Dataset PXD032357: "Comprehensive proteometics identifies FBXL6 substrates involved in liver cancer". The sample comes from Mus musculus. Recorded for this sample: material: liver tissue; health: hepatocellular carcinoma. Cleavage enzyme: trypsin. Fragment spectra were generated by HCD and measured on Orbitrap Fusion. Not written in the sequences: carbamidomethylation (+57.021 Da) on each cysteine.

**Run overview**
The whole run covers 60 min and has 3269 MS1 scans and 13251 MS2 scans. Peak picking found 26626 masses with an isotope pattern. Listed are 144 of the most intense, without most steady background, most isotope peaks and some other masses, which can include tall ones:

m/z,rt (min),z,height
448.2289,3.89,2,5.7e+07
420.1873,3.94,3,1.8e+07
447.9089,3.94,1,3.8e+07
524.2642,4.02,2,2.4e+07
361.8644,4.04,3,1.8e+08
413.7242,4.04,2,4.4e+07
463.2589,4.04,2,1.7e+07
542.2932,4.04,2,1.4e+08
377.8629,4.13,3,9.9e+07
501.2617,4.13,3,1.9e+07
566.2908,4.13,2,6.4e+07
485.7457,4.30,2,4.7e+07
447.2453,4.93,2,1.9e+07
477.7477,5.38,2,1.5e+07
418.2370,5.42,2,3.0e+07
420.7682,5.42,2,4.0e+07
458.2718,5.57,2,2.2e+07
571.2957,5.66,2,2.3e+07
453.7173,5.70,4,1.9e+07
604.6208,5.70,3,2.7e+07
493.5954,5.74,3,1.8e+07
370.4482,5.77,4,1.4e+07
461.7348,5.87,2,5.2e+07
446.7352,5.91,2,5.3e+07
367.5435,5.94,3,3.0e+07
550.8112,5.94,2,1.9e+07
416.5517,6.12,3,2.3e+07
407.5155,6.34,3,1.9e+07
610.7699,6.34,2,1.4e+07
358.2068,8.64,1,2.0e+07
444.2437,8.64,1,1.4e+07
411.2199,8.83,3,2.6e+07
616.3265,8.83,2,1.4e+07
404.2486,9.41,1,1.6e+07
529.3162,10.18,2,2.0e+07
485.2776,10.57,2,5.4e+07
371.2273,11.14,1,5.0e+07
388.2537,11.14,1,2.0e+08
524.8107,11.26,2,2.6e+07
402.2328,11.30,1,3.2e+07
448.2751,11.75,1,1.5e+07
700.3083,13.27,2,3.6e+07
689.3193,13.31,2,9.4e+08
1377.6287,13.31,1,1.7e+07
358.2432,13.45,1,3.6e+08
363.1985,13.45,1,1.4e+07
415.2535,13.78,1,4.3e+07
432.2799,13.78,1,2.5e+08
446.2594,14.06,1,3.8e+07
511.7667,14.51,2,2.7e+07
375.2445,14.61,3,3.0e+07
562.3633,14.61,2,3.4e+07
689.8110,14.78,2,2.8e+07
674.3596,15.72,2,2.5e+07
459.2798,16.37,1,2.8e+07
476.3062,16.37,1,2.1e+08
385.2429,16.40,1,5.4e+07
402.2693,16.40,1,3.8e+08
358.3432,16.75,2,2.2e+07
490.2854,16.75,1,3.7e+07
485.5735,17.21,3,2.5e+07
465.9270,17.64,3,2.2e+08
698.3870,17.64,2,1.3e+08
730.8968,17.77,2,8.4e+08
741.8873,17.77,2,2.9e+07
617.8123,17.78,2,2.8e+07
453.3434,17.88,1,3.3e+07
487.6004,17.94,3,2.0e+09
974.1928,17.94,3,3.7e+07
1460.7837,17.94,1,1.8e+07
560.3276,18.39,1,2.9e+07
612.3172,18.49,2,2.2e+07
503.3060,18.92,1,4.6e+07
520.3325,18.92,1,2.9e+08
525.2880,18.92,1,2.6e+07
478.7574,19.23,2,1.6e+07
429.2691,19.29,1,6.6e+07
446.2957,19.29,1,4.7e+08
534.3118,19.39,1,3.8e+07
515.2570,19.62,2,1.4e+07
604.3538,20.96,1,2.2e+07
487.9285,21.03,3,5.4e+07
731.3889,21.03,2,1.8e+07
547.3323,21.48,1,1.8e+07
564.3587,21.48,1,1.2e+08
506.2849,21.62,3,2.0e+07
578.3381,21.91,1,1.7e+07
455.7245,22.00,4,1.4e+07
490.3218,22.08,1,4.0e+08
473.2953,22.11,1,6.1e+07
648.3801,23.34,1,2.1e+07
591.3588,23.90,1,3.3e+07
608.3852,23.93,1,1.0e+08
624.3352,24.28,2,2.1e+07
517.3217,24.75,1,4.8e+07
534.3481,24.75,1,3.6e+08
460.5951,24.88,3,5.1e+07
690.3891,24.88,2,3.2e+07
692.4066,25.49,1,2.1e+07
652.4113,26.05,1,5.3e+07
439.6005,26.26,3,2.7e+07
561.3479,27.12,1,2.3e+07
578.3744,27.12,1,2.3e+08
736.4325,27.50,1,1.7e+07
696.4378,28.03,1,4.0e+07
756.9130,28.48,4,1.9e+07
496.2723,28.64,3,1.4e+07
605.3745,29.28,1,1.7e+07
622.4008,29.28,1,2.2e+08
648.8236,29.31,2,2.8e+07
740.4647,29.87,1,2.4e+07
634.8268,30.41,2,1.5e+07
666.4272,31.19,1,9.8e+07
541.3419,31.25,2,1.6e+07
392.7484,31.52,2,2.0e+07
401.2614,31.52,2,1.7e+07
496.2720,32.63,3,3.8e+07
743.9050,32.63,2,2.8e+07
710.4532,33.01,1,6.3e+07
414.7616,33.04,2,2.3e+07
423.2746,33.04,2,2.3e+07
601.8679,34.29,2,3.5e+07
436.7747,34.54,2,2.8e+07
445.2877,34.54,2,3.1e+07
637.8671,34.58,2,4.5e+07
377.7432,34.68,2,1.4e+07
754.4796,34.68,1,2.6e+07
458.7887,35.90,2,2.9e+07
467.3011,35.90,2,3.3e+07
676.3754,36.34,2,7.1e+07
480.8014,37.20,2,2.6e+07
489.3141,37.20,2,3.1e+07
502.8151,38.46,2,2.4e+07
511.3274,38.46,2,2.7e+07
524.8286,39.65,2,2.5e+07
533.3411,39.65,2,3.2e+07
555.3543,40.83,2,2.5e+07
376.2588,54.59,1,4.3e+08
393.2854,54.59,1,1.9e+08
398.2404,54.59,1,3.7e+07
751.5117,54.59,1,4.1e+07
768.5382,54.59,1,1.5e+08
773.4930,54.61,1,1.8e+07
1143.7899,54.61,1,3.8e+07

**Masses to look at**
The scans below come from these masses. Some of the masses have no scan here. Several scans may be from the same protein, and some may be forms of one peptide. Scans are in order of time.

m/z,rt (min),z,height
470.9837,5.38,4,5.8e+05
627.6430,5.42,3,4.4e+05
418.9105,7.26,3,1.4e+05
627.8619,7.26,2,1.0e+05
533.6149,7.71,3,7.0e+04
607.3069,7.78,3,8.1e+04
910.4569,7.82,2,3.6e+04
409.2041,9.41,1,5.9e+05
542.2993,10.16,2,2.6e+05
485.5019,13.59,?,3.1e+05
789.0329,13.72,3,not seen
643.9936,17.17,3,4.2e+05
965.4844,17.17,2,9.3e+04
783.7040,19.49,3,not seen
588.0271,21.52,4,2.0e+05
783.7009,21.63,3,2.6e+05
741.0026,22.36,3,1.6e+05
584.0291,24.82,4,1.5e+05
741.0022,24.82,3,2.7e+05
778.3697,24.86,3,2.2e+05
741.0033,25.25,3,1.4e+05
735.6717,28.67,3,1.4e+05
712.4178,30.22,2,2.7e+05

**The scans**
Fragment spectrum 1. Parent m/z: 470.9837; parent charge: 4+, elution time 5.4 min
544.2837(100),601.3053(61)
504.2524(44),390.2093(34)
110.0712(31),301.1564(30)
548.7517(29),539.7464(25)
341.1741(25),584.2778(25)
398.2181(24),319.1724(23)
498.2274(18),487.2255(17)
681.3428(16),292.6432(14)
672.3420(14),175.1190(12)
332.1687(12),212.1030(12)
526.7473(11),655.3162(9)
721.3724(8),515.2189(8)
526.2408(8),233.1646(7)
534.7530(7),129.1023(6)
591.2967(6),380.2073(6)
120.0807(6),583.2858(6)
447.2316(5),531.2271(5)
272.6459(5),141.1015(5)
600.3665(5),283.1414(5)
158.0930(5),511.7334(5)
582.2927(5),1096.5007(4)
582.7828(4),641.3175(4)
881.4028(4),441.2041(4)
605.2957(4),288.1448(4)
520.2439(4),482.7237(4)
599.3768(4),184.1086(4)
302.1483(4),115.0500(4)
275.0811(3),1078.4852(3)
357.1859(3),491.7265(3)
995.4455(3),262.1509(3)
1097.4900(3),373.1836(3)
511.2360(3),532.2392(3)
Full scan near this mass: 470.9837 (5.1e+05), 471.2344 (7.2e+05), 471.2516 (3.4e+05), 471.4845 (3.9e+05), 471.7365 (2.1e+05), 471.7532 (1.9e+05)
Possible sequences:
- K[GG]NNIHCNTIAPNAGSR (prob. 99%)
Ion assignments:
mz,ion
110.0712,imm H
158.0930,y_1-17
175.1190,y_1
184.1086,int PN-28
212.1030,int PN
262.1509,y_2
275.0811,int CN
283.1414,int APN
292.6432,y_6-17(2+)
301.1564,y_6(2+)
302.1483,y_3-17
319.1724,y_3
357.1859,b_2
373.1836,y_4-17
390.2093,y_4
441.2041,b_6(2+)
487.2255,y_5-17
498.2274,b_7(2+)
504.2524,y_5
539.7464,b_8-18(2+)
548.7517,b_8(2+)
584.2778,y_6-17
601.3053,y_6
605.2957,b_9(2+)
655.3162,y_7-17
672.3420,y_7
721.3724,b_5
881.4028,b_6
995.4455,b_7
1078.4852,b_8-18
1096.5007,b_8

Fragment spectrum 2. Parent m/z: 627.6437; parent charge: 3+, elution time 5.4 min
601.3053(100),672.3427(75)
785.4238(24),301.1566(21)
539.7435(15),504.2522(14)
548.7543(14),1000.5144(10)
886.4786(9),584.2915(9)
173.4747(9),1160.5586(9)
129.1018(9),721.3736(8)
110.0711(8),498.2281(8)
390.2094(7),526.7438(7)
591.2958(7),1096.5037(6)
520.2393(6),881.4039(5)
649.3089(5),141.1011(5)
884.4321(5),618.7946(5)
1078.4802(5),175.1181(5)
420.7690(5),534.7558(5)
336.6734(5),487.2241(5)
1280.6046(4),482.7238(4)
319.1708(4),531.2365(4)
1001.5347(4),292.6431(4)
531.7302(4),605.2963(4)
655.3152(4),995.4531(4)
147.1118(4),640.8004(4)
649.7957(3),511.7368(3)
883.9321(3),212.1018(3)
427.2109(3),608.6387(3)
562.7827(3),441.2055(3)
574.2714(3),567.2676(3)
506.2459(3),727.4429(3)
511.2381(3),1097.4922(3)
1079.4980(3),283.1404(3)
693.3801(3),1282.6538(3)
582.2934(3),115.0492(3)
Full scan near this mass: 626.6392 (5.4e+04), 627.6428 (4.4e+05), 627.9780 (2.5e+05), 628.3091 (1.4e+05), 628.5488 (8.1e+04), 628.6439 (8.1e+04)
Same neutral mass as scan 1, in a different charge state and at about the same time. Recurring here: scan 1's b_9(2+), y_1, y_3, y_4, y_5, y_6, y_6(2+) and y_7.
Possible sequences:
- K[GG]NNIHCNTIAPNAGSR (prob. 99%)
Ion assignments:
mz,ion
110.0711,imm H
175.1181,y_1
212.1018,int PN
283.1404,int APN
292.6431,y_6-17(2+)
301.1566,y_6(2+)
319.1708,y_3
336.6734,y_7(2+)
390.2094,y_4
441.2055,b_6(2+)
487.2241,y_5-17
498.2281,b_7(2+)
504.2522,y_5
539.7435,b_8-18(2+)
548.7543,b_8(2+)
601.3053,y_6
605.2963,b_9(2+)
640.8004,b_10(2+)
649.3089,y_12(2+)
655.3152,y_7-17
672.3427,y_7
693.3801,a_5
721.3736,b_5
785.4238,y_8
881.4039,b_6
886.4786,y_9
995.4531,b_7
1000.5144,y_10
1078.4802,b_8-18
1096.5037,b_8
1160.5586,y_11
1280.6046,b_10

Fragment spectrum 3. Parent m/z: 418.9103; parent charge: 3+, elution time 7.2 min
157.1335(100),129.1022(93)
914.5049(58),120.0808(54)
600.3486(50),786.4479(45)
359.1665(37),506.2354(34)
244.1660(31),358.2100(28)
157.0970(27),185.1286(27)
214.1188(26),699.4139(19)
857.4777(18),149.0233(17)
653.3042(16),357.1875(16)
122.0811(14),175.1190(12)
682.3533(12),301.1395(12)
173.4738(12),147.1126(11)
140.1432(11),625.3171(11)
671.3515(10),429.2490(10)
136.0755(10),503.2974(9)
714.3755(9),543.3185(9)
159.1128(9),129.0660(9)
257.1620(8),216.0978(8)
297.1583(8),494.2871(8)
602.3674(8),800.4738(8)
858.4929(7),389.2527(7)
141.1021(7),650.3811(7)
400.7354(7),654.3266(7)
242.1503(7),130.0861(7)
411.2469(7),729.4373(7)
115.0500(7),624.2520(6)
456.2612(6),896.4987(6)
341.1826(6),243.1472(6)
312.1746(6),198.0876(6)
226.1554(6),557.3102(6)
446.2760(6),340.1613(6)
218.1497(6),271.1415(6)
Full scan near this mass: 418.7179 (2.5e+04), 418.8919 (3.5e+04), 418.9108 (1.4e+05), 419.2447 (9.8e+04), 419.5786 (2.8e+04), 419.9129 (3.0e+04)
Possible sequences:
- ALGVGASVK[GG]NPK (prob. 99%)
Ion assignments:
mz,ion
129.1022,y_1-18
130.0861,y_1-17
147.1126,y_1
157.1335,a_2
185.1286,b_2
198.0876,int GAS-18
214.1188,int GVG
216.0978,int GAS
226.1554,y_2-18
242.1503,b_3
244.1660,y_2
341.1826,y_3-17
358.2100,y_3
429.2490,y_7(2+)
600.3486,y_4
699.4139,y_5
786.4479,y_6
857.4777,y_7
896.4987,y_8-18
914.5049,y_8

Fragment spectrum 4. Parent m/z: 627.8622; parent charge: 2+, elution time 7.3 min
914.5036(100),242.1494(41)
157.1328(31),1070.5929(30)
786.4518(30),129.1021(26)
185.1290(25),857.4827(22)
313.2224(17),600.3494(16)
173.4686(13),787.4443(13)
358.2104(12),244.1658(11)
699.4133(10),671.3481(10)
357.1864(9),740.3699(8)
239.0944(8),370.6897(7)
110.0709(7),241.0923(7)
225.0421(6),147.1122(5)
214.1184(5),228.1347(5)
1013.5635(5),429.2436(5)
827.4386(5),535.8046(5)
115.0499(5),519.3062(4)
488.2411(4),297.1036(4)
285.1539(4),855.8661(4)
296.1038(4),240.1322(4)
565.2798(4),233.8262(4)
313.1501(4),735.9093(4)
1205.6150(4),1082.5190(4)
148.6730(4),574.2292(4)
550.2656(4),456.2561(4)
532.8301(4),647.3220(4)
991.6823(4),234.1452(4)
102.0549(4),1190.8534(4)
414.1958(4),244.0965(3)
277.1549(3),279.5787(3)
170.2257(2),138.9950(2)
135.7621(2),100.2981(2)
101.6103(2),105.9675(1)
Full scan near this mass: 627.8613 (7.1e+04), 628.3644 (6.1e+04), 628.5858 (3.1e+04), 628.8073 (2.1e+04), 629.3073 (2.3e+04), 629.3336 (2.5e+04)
Same neutral mass as scan 3, at another charge and at about the same time. Recurring here: that scan's y_2, y_3, y_4, y_5, y_6, y_7, y_7(2+) and y_8.
Possible sequences:
- ALGVGASVK[GG]NPK (prob. 99%)
Ion assignments:
mz,ion
129.1021,y_1-18
147.1122,y_1
157.1328,a_2
185.1290,b_2
214.1184,int GVG
228.1347,int VGA
242.1494,b_3
244.1658,y_2
285.1539,int GVGA
357.1864,int K[GG]N
358.2104,y_3
429.2436,y_7(2+)
456.2561,int VK[GG]N
535.8046,y_10(2+)
600.3494,y_4
699.4133,y_5
786.4518,y_6
857.4827,y_7
914.5036,y_8
1013.5635,y_9
1070.5929,y_10

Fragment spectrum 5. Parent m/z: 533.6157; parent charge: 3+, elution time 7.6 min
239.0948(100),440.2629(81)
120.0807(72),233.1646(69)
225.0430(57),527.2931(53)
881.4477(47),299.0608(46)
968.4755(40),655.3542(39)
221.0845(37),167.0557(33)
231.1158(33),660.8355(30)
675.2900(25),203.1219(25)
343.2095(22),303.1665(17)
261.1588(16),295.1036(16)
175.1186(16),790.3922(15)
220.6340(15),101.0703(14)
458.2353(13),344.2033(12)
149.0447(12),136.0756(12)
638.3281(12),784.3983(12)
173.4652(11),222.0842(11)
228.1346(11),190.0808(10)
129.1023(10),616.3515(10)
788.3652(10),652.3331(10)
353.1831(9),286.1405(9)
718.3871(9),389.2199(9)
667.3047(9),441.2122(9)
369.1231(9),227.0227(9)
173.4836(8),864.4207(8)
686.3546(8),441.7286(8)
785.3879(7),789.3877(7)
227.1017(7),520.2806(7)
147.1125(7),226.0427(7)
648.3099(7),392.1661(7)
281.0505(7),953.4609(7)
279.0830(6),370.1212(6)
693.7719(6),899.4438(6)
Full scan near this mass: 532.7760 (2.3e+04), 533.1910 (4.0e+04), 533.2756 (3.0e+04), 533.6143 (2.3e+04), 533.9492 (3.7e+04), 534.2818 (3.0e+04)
Possible sequences:
- FLQK[GG]SPEQSPPAR (prob. 99%)
Ion assignments:
mz,ion
101.0703,imm Q
120.0807,imm F
175.1186,y_1
220.6340,y_4(2+)
227.1017,int PE
233.1646,a_2
261.1588,b_2
343.2095,y_3
353.1831,int SPPA
389.2199,b_3
440.2629,y_4
458.2353,int QK[GG]S
527.2931,y_5
638.3281,y_6-17
655.3542,y_6
660.8355,y_11-18(2+)
718.3871,b_5
784.3983,y_7
864.4207,y_8-17
881.4477,y_8
968.4755,y_9

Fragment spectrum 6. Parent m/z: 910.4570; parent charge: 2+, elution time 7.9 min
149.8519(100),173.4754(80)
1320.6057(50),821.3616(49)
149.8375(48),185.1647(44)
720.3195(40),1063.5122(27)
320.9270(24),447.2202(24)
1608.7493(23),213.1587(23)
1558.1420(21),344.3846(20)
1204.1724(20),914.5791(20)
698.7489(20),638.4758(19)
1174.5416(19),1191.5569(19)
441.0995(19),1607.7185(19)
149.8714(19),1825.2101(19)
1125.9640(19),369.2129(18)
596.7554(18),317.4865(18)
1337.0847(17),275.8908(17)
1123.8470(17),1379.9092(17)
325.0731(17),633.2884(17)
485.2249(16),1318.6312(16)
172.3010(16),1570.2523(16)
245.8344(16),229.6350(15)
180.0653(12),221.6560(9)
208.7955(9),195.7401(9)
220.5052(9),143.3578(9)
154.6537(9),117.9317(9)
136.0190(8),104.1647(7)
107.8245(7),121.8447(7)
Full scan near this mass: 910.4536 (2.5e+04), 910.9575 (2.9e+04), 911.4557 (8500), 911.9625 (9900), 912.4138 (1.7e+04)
Possible sequences:
- VISSIEQK[GG]TSADGNEK (prob. 99%)
Ion assignments:
mz,ion
185.1647,a_2
213.1587,b_2
369.2129,b_4-18
447.2202,y_4
633.2884,y_6
720.3195,y_7
821.3616,y_8
1063.5122,y_9
1174.5416,y_10-17
1191.5569,y_10
1320.6057,y_11

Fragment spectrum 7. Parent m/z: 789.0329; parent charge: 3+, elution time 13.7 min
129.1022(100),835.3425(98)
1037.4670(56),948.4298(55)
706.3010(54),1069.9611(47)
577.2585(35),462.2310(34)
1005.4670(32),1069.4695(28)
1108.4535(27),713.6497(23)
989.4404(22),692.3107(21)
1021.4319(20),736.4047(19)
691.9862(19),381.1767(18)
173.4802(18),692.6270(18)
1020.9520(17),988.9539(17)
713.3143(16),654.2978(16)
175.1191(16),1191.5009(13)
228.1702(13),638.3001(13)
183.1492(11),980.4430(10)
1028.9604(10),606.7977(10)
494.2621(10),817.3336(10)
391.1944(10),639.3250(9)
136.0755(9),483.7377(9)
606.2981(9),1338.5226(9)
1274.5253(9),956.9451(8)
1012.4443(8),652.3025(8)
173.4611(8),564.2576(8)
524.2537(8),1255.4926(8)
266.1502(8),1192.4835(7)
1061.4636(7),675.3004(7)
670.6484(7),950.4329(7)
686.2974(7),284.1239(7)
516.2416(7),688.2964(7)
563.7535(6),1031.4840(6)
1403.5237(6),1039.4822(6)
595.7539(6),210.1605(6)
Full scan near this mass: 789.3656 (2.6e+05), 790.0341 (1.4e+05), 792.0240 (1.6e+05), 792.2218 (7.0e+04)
Possible sequences:
- KVPPADLK[GG]M[Oxidation]M[Oxidation]CLEEDASER (prob. 99%)
Ion assignments:
mz,ion
175.1191,y_1
210.1605,b_2-18
228.1702,b_2
266.1502,int PPA
284.1239,int PAD
381.1767,int PPAD
391.1944,y_3
462.2310,y_4
494.2621,int PPADL
577.2585,y_5
688.2964,y_6-18
706.3010,y_6
713.3143,y_17(3+)
713.6497,y_17(3+) isotope
736.4047,int PPADLK[GG]
817.3336,y_7-18
835.3425,y_7
948.4298,y_8
1037.4670,y_17-64(2+)
1069.4695,y_17(2+)
1108.4535,y_9
1191.5009,y_10-64
1255.4926,y_10
1338.5226,y_11-64

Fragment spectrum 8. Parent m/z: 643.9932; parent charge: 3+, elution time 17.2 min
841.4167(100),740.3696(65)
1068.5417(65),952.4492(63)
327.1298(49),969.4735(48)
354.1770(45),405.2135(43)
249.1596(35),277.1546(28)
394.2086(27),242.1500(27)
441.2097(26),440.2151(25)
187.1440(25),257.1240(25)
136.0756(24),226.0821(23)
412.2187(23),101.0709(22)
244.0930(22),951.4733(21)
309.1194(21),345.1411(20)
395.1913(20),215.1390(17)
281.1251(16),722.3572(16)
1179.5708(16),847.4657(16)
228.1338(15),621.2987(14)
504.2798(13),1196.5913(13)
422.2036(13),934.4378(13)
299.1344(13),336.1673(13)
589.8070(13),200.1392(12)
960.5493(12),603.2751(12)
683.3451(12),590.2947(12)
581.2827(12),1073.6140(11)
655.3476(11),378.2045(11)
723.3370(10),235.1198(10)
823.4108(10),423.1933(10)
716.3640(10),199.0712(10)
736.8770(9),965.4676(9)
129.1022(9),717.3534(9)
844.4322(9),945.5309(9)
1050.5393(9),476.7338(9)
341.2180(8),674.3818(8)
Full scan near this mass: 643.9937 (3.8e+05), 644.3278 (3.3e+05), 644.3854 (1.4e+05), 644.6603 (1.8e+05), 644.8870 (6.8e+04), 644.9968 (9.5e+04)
Possible sequences:
- ENTIYLQVQTGK[GG]SPHT (prob. 99%)
Ion assignments:
mz,ion
101.0709,imm Q
136.0756,imm Y
187.1440,int TI-28
200.1392,int QV-28
215.1390,int TI
226.0821,b_2-18
228.1338,int QV
235.1198,int PH
242.1500,int LQ
244.0930,b_2
249.1596,int IY-28
257.1240,y_2
277.1546,int IY
327.1298,b_3-18
336.1673,y_3-18
345.1411,b_3
354.1770,y_3
378.2045,int TIY
405.2135,int YLQ
440.2151,b_4-18
441.2097,y_4
590.2947,y_10-17(2+)
603.2751,b_5-18
655.3476,y_11(2+)
683.3451,y_5
716.3640,b_6-18
722.3572,y_6-18
723.3370,y_6-17
736.8770,y_12(2+)
740.3696,y_6
823.4108,y_7-18
841.4167,y_7
951.4733,y_8-18
952.4492,y_8-17
969.4735,y_8
1050.5393,y_9-18
1068.5417,y_9
1179.5708,y_10-17
1196.5913,y_10
Apparently also in the isolation window: VLQATVVAVGSGGK (2+, m/z 643.38): b_3 341.2180, y_6 504.2798, y_8 674.3818, y_11 945.5309

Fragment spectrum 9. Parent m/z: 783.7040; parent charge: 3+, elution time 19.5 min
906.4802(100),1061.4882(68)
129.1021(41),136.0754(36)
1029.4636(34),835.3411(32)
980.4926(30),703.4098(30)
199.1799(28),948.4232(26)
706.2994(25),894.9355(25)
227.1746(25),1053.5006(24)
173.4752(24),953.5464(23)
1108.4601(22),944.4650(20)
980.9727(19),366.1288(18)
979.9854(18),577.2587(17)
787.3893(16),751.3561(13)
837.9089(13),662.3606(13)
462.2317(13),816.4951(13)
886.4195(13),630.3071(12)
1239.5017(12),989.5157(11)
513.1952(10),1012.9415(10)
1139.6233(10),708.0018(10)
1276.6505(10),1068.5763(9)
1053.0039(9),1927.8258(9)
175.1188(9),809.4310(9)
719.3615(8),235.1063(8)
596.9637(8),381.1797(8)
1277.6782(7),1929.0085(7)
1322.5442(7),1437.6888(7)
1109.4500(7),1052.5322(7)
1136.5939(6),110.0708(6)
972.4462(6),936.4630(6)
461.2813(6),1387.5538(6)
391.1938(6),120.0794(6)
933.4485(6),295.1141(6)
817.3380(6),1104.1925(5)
Against scan 7, this peptide measures about 15.99 Da lighter. The peaks in common include that scan's y_1, y_3, y_4, y_5, y_6, y_7, y_8 and y_9. Shifted by that mass: scan 7's y_10 to 1239.5017.
Possible sequences:
- KVPPADLK[GG]M[Oxidation]MCLEEDASER (prob. 90%)
- KVPPADLK[GG]MM[Oxidation]CLEEDASER (prob. 5%)
These differ only in where the modification sits.
Ion assignments for the leading candidate:
mz,ion
175.1188,y_1
381.1797,int PPAD
391.1938,y_3
462.2317,y_4
577.2587,y_5
703.4098,b_7-18
706.2994,y_6
817.3380,y_7-18
835.3411,y_7
948.4232,y_8
1012.9415,y_16(2+)
1108.4601,y_9
1239.5017,y_10
1322.5442,y_11-64
1927.8258,y_15

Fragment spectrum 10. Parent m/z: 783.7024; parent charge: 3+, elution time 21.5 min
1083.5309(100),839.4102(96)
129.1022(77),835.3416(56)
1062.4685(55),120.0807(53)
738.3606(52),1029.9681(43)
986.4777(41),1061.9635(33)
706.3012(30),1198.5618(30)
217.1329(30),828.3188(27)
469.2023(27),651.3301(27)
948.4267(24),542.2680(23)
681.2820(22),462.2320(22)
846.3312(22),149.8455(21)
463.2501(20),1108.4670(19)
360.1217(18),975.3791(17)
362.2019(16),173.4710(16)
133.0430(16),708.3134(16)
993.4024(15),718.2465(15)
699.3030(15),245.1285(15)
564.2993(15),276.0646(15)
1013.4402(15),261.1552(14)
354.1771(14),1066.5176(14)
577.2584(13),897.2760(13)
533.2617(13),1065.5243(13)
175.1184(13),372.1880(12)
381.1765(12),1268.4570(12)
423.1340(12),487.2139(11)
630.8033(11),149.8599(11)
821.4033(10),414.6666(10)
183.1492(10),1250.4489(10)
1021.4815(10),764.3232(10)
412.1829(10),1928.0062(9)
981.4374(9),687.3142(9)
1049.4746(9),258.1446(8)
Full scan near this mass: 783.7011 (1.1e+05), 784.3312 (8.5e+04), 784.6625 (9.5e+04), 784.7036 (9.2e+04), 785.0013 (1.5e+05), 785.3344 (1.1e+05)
Possible sequences:
- KVPPADLK[GG]MM[Oxidation]CLEEDASER (prob. 45%)
- KVPPADLK[GG]M[Oxidation]MCLEEDASER (prob. 40%)
These differ only in where the modification sits.
Ion assignments for the leading candidate:
mz,ion
133.0430,imm C(cam)
175.1184,y_1
462.2320,y_4
577.2584,y_5
706.3012,y_6
835.3416,y_7
948.4267,y_8
1108.4670,y_9

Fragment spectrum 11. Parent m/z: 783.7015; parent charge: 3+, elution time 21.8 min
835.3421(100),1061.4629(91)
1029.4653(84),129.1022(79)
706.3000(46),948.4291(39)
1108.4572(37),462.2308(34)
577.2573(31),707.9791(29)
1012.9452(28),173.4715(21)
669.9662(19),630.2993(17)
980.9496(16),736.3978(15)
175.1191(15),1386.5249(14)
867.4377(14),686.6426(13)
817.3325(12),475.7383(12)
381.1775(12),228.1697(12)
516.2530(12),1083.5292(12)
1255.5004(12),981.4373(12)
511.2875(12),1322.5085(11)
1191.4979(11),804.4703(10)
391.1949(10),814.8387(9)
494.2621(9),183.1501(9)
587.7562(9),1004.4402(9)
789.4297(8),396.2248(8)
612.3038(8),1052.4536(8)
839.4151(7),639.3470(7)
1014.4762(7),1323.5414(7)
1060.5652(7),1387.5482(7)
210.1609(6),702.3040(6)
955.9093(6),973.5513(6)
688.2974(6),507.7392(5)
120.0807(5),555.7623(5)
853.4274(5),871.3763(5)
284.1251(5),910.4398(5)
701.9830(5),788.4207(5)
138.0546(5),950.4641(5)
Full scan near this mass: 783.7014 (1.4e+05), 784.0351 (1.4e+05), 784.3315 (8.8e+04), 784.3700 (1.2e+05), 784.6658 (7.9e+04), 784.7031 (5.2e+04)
The same precursor as scan 9, but 2 min later. A modification may sit on another residue here, which would move the fragments between the two sites. Shared peaks include that scan's y_3, y_4, y_5, y_6, y_7, y_8, y_9 and y_16(2+).
Possible sequences:
- KVPPADLK[GG]MM[Oxidation]CLEEDASER (prob. 65%)
- KVPPADLK[GG]M[Oxidation]MCLEEDASER (prob. 35%)
These differ only in where the modification sits.
Ion assignments for the leading candidate:
mz,ion
175.1191,y_1
210.1609,b_2-18
228.1697,b_2
284.1251,int PAD
381.1775,int PPAD
391.1949,y_3
462.2308,y_4
494.2621,int PPADL
577.2573,y_5
639.3470,int PADLK[GG]
688.2974,y_6-18
706.3000,y_6
707.9791,y_17(3+)
736.3978,int PPADLK[GG]
814.8387,y_12(2+)
817.3325,y_7-18
835.3421,y_7
871.3763,y_13(2+)
948.4291,y_8
955.9093,y_15-17(2+)
1004.4402,y_16-17(2+)
1012.9452,y_16(2+)
1014.4762,b_17-18(2+)
1029.4653,y_17-64(2+)
1052.4536,y_17-18(2+)
1061.4629,y_17(2+)
1108.4572,y_9
1191.4979,y_10-64
1255.5004,y_10
1386.5249,y_11

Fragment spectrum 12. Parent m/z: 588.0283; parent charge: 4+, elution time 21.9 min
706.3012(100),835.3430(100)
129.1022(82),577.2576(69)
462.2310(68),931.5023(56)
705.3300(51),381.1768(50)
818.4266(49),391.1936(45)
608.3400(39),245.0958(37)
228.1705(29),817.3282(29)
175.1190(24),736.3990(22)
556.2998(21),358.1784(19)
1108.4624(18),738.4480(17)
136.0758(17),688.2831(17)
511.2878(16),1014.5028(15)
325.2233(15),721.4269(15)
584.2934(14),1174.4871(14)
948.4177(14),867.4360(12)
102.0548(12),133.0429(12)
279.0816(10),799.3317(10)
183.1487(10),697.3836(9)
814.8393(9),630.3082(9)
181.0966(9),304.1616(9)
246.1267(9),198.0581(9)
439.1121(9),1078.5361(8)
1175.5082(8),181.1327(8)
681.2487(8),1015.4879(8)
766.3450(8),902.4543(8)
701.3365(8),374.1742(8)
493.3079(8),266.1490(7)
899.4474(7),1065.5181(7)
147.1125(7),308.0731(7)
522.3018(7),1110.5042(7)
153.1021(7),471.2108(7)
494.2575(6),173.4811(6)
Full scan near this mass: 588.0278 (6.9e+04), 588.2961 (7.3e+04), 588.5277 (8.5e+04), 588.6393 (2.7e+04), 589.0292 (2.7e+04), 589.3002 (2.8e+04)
Same neutral mass as scan 9, in a different charge state, but 2 min later. Shared peaks include that scan's y_1, y_3, y_4, y_5, y_6, y_7 and y_9.
Possible sequences:
- KVPPADLK[GG]M[Oxidation]MCLEEDASER (prob. 60%)
- KVPPADLK[GG]MM[Oxidation]CLEEDASER (prob. 35%)
These differ only in where the modification sits.
Ion assignments for the leading candidate:
mz,ion
102.0548,imm E
133.0429,imm C(cam)
175.1190,y_1
228.1705,b_2
266.1490,int PPA
279.0816,int M[Oxidation]M
304.1616,y_2
325.2233,b_3
381.1768,int PPAD
391.1936,y_3
439.1121,int M[Oxidation]MC
462.2310,y_4
493.3079,b_5
494.2575,int PPADL
577.2576,y_5
608.3400,b_6
681.2487,int K[GG]M[Oxidation]MC
688.2831,y_6-18
701.3365,b_11(2+)
706.3012,y_6
721.4269,b_7
736.3990,int PPADLK[GG]
814.8393,y_12(2+)
817.3282,y_7-18
835.3430,y_7
1108.4624,y_9

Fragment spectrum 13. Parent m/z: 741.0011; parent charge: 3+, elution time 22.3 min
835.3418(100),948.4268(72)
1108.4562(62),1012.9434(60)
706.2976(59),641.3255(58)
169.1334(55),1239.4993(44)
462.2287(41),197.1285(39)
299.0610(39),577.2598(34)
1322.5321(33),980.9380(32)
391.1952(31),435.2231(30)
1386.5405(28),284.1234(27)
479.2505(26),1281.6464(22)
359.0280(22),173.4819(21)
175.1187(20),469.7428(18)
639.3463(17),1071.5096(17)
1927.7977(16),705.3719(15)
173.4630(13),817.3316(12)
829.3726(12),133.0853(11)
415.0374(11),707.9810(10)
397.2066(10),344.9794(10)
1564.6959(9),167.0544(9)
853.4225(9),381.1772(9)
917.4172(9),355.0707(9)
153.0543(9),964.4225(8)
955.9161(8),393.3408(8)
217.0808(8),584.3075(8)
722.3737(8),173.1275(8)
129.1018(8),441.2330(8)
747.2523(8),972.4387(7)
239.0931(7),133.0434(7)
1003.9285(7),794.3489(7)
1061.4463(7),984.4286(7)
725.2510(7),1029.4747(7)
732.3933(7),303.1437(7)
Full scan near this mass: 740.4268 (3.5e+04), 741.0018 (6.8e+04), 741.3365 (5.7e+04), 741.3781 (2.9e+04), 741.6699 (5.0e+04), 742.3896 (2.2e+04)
Against scan 9, the neutral mass is about 128.11 Da lighter. Shared peaks include that scan's y_5, y_6, y_7, y_8, y_9, y_10, y_15 and y_16(2+).
Possible sequences:
- VPPADLK[GG]M[Oxidation]MCLEEDASER (prob. 95%)
Ion assignments:
mz,ion
133.0434,imm C(cam)
169.1334,a_2
175.1187,y_1
197.1285,b_2
217.0808,int SE
284.1234,int PAD
381.1772,int PPAD
391.1952,y_3
397.2066,int PADL
462.2287,y_4
577.2598,y_5
639.3463,int PADLK[GG]
706.2976,y_6
707.9810,y_17(3+)
817.3316,y_7-18
835.3418,y_7
948.4268,y_8
955.9161,y_15-17(2+)
964.4225,y_15(2+)
980.9380,y_16-64(2+)
1003.9285,y_16-18(2+)
1012.9434,y_16(2+)
1061.4463,y_17(2+)
1108.4562,y_9
1239.4993,y_10
1322.5321,y_11-64
1386.5405,y_11
1927.7977,y_15

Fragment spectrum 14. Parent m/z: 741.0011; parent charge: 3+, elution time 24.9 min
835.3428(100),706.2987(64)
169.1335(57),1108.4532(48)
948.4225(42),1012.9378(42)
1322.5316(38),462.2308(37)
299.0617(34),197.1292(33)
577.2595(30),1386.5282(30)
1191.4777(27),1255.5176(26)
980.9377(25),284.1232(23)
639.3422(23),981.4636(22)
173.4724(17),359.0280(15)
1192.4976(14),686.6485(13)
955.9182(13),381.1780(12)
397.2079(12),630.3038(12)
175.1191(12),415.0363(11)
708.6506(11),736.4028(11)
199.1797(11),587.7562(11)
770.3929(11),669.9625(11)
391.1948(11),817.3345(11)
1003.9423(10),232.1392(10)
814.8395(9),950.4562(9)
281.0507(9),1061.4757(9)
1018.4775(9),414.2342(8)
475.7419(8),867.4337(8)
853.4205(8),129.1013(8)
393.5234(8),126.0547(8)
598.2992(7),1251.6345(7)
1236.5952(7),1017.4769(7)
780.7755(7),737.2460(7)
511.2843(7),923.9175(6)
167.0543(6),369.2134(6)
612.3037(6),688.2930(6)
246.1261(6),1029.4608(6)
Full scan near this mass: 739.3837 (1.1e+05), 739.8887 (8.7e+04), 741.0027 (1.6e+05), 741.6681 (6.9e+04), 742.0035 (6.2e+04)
The same precursor as scan 13, but 3 min later. Recurring here: scan 13's y_4, y_5, y_6, y_7, y_8, y_9, y_11 and y_16(2+).
Possible sequences:
- VPPADLK[GG]M[Oxidation]MCLEEDASER (prob. 55%)
- VPPADLK[GG]MM[Oxidation]CLEEDASER (prob. 40%)
These differ only in where the modification sits.
Ion assignments for the leading candidate:
mz,ion
169.1335,a_2
175.1191,y_1
197.1292,b_2
284.1232,int PAD
381.1780,int PPAD
391.1948,y_3
397.2079,int PADL
462.2308,y_4
577.2595,y_5
639.3422,int PADLK[GG]
688.2930,y_6-18
706.2987,y_6
736.4028,int PPADLK[GG]
814.8395,y_12(2+)
817.3345,y_7-18
835.3428,y_7
948.4225,y_8
955.9182,y_15-17(2+)
980.9377,y_16-64(2+)
1003.9423,y_16-18(2+)
1012.9378,y_16(2+)
1029.4608,y_17-64(2+)
1061.4757,y_17(2+)
1108.4532,y_9
1322.5316,y_11-64
1386.5282,y_11

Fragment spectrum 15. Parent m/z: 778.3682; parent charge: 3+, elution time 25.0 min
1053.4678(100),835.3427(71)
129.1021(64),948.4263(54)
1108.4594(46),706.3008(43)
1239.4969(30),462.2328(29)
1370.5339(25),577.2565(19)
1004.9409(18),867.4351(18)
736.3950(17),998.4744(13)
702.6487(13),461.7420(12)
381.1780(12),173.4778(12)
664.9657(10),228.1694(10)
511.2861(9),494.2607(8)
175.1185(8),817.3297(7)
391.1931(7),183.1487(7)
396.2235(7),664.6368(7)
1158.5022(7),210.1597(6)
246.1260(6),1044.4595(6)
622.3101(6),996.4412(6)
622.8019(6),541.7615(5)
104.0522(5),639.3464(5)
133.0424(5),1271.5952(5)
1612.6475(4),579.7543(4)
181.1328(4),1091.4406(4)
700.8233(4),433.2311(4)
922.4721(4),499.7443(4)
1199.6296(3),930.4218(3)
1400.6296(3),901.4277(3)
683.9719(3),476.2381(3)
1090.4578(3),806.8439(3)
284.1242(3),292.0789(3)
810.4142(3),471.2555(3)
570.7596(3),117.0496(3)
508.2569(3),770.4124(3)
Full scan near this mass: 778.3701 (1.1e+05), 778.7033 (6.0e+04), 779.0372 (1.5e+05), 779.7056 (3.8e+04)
Compared with scan 9, the neutral mass is about 16.01 Da lighter. Shared peaks include that scan's y_3, y_4, y_5, y_6, y_7, y_8, y_9 and y_10. Moved by the same mass, divided by the ion's charge: that scan's y_16(2+) to 1004.9409.
Possible sequences:
- KVPPADLK[GG]MMCLEEDASER (prob. 99%)
Ion assignments:
mz,ion
104.0522,imm M
133.0424,imm C(cam)
175.1185,y_1
210.1597,b_2-18
228.1694,b_2
284.1242,int PAD
292.0789,int MC
381.1780,int PPAD
391.1931,y_3
462.2328,y_4
471.2555,int DLK[GG]
494.2607,int PPADL
577.2565,y_5
639.3464,int PADLK[GG]
702.6487,y_17(3+)
706.3008,y_6
736.3950,int PPADLK[GG]
806.8439,y_12(2+)
817.3297,y_7-18
835.3427,y_7
930.4218,y_8-18
948.4263,y_8
1004.9409,y_16(2+)
1044.4595,y_17-18(2+)
1053.4678,y_17(2+)
1090.4578,y_9-18
1091.4406,y_9-17
1108.4594,y_9
1239.4969,y_10
1370.5339,y_11

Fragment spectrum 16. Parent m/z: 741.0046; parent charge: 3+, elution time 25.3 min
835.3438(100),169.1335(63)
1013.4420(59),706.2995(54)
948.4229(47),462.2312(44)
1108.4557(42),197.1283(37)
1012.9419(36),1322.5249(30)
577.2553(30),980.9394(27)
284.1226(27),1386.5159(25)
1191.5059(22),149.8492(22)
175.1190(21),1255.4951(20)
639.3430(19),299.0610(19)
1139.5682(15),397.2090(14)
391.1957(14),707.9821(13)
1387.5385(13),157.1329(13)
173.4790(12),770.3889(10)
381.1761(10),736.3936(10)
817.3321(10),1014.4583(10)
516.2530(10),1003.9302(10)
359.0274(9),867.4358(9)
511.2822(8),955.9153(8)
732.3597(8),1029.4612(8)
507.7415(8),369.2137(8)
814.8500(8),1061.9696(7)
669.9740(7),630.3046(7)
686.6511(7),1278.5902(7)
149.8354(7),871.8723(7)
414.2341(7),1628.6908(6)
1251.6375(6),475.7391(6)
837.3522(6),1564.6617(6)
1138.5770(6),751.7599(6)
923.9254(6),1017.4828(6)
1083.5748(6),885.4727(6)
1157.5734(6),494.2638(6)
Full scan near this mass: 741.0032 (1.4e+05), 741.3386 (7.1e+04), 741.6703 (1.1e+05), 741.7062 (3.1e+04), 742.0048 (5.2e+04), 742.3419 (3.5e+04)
The same precursor as scan 13, but 3 min later. A modification may sit on another residue here, which would move the fragments between the two sites. Recurring here: that scan's y_5, y_6, y_7, y_8, y_9, y_11, y_16(2+) and y_17(3+).
Possible sequences:
- VPPADLK[GG]MM[Oxidation]CLEEDASER (prob. 95%)
Ion assignments:
mz,ion
169.1335,a_2
175.1190,y_1
197.1283,b_2
284.1226,int PAD
381.1761,int PPAD
391.1957,y_3
397.2090,int PADL
462.2312,y_4
494.2638,int PPADL
577.2553,y_5
639.3430,int PADLK[GG]
706.2995,y_6
707.9821,y_17(3+)
770.3889,int PADLK[GG]M
814.8500,y_12(2+)
817.3321,y_7-18
835.3438,y_7
871.8723,b_14-17(2+)
948.4229,y_8
980.9394,y_16-64(2+)
1003.9302,y_16-18(2+)
1012.9419,y_16(2+)
1013.4420,y_16(2+) isotope
1108.4557,y_9
1255.4951,y_10
1386.5159,y_11
1628.6908,y_12

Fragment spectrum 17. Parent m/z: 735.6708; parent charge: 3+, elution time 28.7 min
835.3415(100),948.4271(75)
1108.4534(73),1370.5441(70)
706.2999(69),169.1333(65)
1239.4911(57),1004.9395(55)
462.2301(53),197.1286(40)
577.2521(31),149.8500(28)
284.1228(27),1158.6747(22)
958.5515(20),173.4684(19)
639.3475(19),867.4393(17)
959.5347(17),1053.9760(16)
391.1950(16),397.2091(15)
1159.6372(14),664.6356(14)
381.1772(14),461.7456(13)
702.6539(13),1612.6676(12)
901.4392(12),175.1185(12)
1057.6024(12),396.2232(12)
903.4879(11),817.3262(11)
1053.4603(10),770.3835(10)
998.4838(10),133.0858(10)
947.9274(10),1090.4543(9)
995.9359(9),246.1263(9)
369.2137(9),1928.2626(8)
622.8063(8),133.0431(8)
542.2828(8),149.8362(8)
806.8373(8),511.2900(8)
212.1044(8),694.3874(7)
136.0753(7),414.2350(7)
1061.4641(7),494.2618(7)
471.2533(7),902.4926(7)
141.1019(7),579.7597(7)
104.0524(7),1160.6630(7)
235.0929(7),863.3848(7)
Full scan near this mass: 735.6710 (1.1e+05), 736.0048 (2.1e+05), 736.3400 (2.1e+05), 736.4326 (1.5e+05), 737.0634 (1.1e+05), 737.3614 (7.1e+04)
Relative to scan 13, the neutral mass is about 15.99 Da lighter. The peaks in common include that scan's y_3, y_4, y_5, y_6, y_7, y_8, y_9 and y_10. Shifted by that mass, divided by the ion's charge: that scan's y_11 to 1370.5441, y_16(2+) to 1004.9395, y_17(2+) to 1053.4603.
Possible sequences:
- VPPADLK[GG]MMCLEEDASER (prob. 99%)
Ion assignments:
mz,ion
104.0524,imm M
133.0431,imm C(cam)
169.1333,a_2
175.1185,y_1
197.1286,b_2
284.1228,int PAD
381.1772,int PPAD
391.1950,y_3
397.2091,int PADL
462.2301,y_4
471.2533,int DLK[GG]
494.2618,int PPADL
577.2521,y_5
639.3475,int PADLK[GG]
706.2999,y_6
770.3835,int PADLK[GG]M
806.8373,y_12(2+)
817.3262,y_7-18
835.3415,y_7
863.3848,y_13(2+)
948.4271,y_8
995.9359,y_16-18(2+)
1004.9395,y_16(2+)
1053.4603,y_17(2+)
1090.4543,y_9-18
1108.4534,y_9
1239.4911,y_10
1370.5441,y_11
1612.6676,y_12

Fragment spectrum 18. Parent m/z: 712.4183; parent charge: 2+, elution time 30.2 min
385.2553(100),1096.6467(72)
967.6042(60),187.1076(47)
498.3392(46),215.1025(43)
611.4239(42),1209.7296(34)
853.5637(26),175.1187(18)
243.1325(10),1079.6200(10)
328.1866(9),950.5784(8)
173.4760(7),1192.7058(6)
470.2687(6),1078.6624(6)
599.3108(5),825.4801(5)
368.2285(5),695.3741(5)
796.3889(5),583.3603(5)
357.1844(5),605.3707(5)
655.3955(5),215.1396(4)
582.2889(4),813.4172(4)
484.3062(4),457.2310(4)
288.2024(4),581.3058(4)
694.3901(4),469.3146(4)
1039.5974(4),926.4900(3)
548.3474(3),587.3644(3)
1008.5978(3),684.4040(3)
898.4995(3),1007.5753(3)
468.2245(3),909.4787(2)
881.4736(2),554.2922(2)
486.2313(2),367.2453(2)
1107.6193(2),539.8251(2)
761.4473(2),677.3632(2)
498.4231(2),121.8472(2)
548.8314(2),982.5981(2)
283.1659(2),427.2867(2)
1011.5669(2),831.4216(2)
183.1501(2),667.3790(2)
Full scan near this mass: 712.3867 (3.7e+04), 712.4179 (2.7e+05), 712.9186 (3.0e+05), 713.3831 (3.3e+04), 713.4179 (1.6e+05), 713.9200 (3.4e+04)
Possible sequences:
- DVLENK[GG]LLPLR (prob. 99%)
Ion assignments:
mz,ion
175.1187,y_1
187.1076,a_2
215.1025,b_2
215.1396,int LE-28
243.1325,int LE
288.2024,y_2
328.1866,b_3
367.2453,y_3-18
368.2285,y_3-17
385.2553,y_3
427.2867,y_6(2+)
457.2310,b_4
469.3146,int K[GG]LL
470.2687,int NK[GG]L
484.3062,y_7(2+)
486.2313,int ENK[GG]
498.3392,y_4
539.8251,y_8-18(2+)
548.8314,y_8(2+)
583.3603,int NK[GG]LL
599.3108,int LENK[GG]
605.3707,y_9(2+)
611.4239,y_5
796.3889,b_6-17
813.4172,b_6
853.5637,y_6
898.4995,a_7
926.4900,b_7
950.5784,y_7-17
967.6042,y_7
1079.6200,y_8-17
1096.6467,y_8
1192.7058,y_9-17
1209.7296,y_9

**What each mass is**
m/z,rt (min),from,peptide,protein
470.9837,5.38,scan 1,K[GG]NNIHCNTIAPNAGSR,Hsd17b4
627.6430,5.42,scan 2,K[GG]NNIHCNTIAPNAGSR,Hsd17b4
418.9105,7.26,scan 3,ALGVGASVK[GG]NPK,Hsd17b4
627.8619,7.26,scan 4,ALGVGASVK[GG]NPK,Hsd17b4
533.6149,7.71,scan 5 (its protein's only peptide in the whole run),FLQK[GG]SPEQSPPAR,Gpr155 (rests on one peptide)
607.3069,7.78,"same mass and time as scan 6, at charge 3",VISSIEQK[GG]TSADGNEK,Ywhag
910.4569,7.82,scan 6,VISSIEQK[GG]TSADGNEK,Ywhag
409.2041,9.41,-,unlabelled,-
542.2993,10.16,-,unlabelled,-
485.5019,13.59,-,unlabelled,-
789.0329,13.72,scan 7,KVPPADLK[GG]M[Oxidation]M[Oxidation]CLEEDASER,Slc22a1
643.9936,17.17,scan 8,ENTIYLQVQTGK[GG]SPHT,Slc22a1
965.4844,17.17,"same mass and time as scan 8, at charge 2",ENTIYLQVQTGK[GG]SPHT,Slc22a1
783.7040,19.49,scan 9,KVPPADLK[GG]M[Oxidation]MCLEEDASER (site uncertain),Slc22a1
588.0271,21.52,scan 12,KVPPADLK[GG]M[Oxidation]MCLEEDASER (site uncertain),Slc22a1
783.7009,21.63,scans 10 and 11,KVPPADLK[GG]MM[Oxidation]CLEEDASER (site uncertain),Slc22a1
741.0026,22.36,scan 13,VPPADLK[GG]M[Oxidation]MCLEEDASER,Slc22a1
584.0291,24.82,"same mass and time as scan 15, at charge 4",KVPPADLK[GG]MMCLEEDASER,Slc22a1
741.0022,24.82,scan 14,VPPADLK[GG]M[Oxidation]MCLEEDASER (site uncertain),Slc22a1
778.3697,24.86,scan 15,KVPPADLK[GG]MMCLEEDASER,Slc22a1
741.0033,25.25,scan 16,VPPADLK[GG]MM[Oxidation]CLEEDASER,Slc22a1
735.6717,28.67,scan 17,VPPADLK[GG]MMCLEEDASER,Slc22a1
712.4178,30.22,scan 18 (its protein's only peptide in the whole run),DVLENK[GG]LLPLR,Dnm1 (or a close relative) (rests on one peptide)

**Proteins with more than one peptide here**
- Scans 1, 2, 3 and 4: 2 peptides of Peroxisomal multifunctional enzyme type 2 (Hsd17b4, P51660). These scans cover residues 184-199 and 347-358 of its 735 residues.
- Scans 7, 8, 9, 10, 11, 12, 13, 14, 15, 16 and 17: 3 peptides of Solute carrier family 22 member 1 (Slc22a1, O08966). These scans cover residues 312-330 and 541-556 of its 556 residues.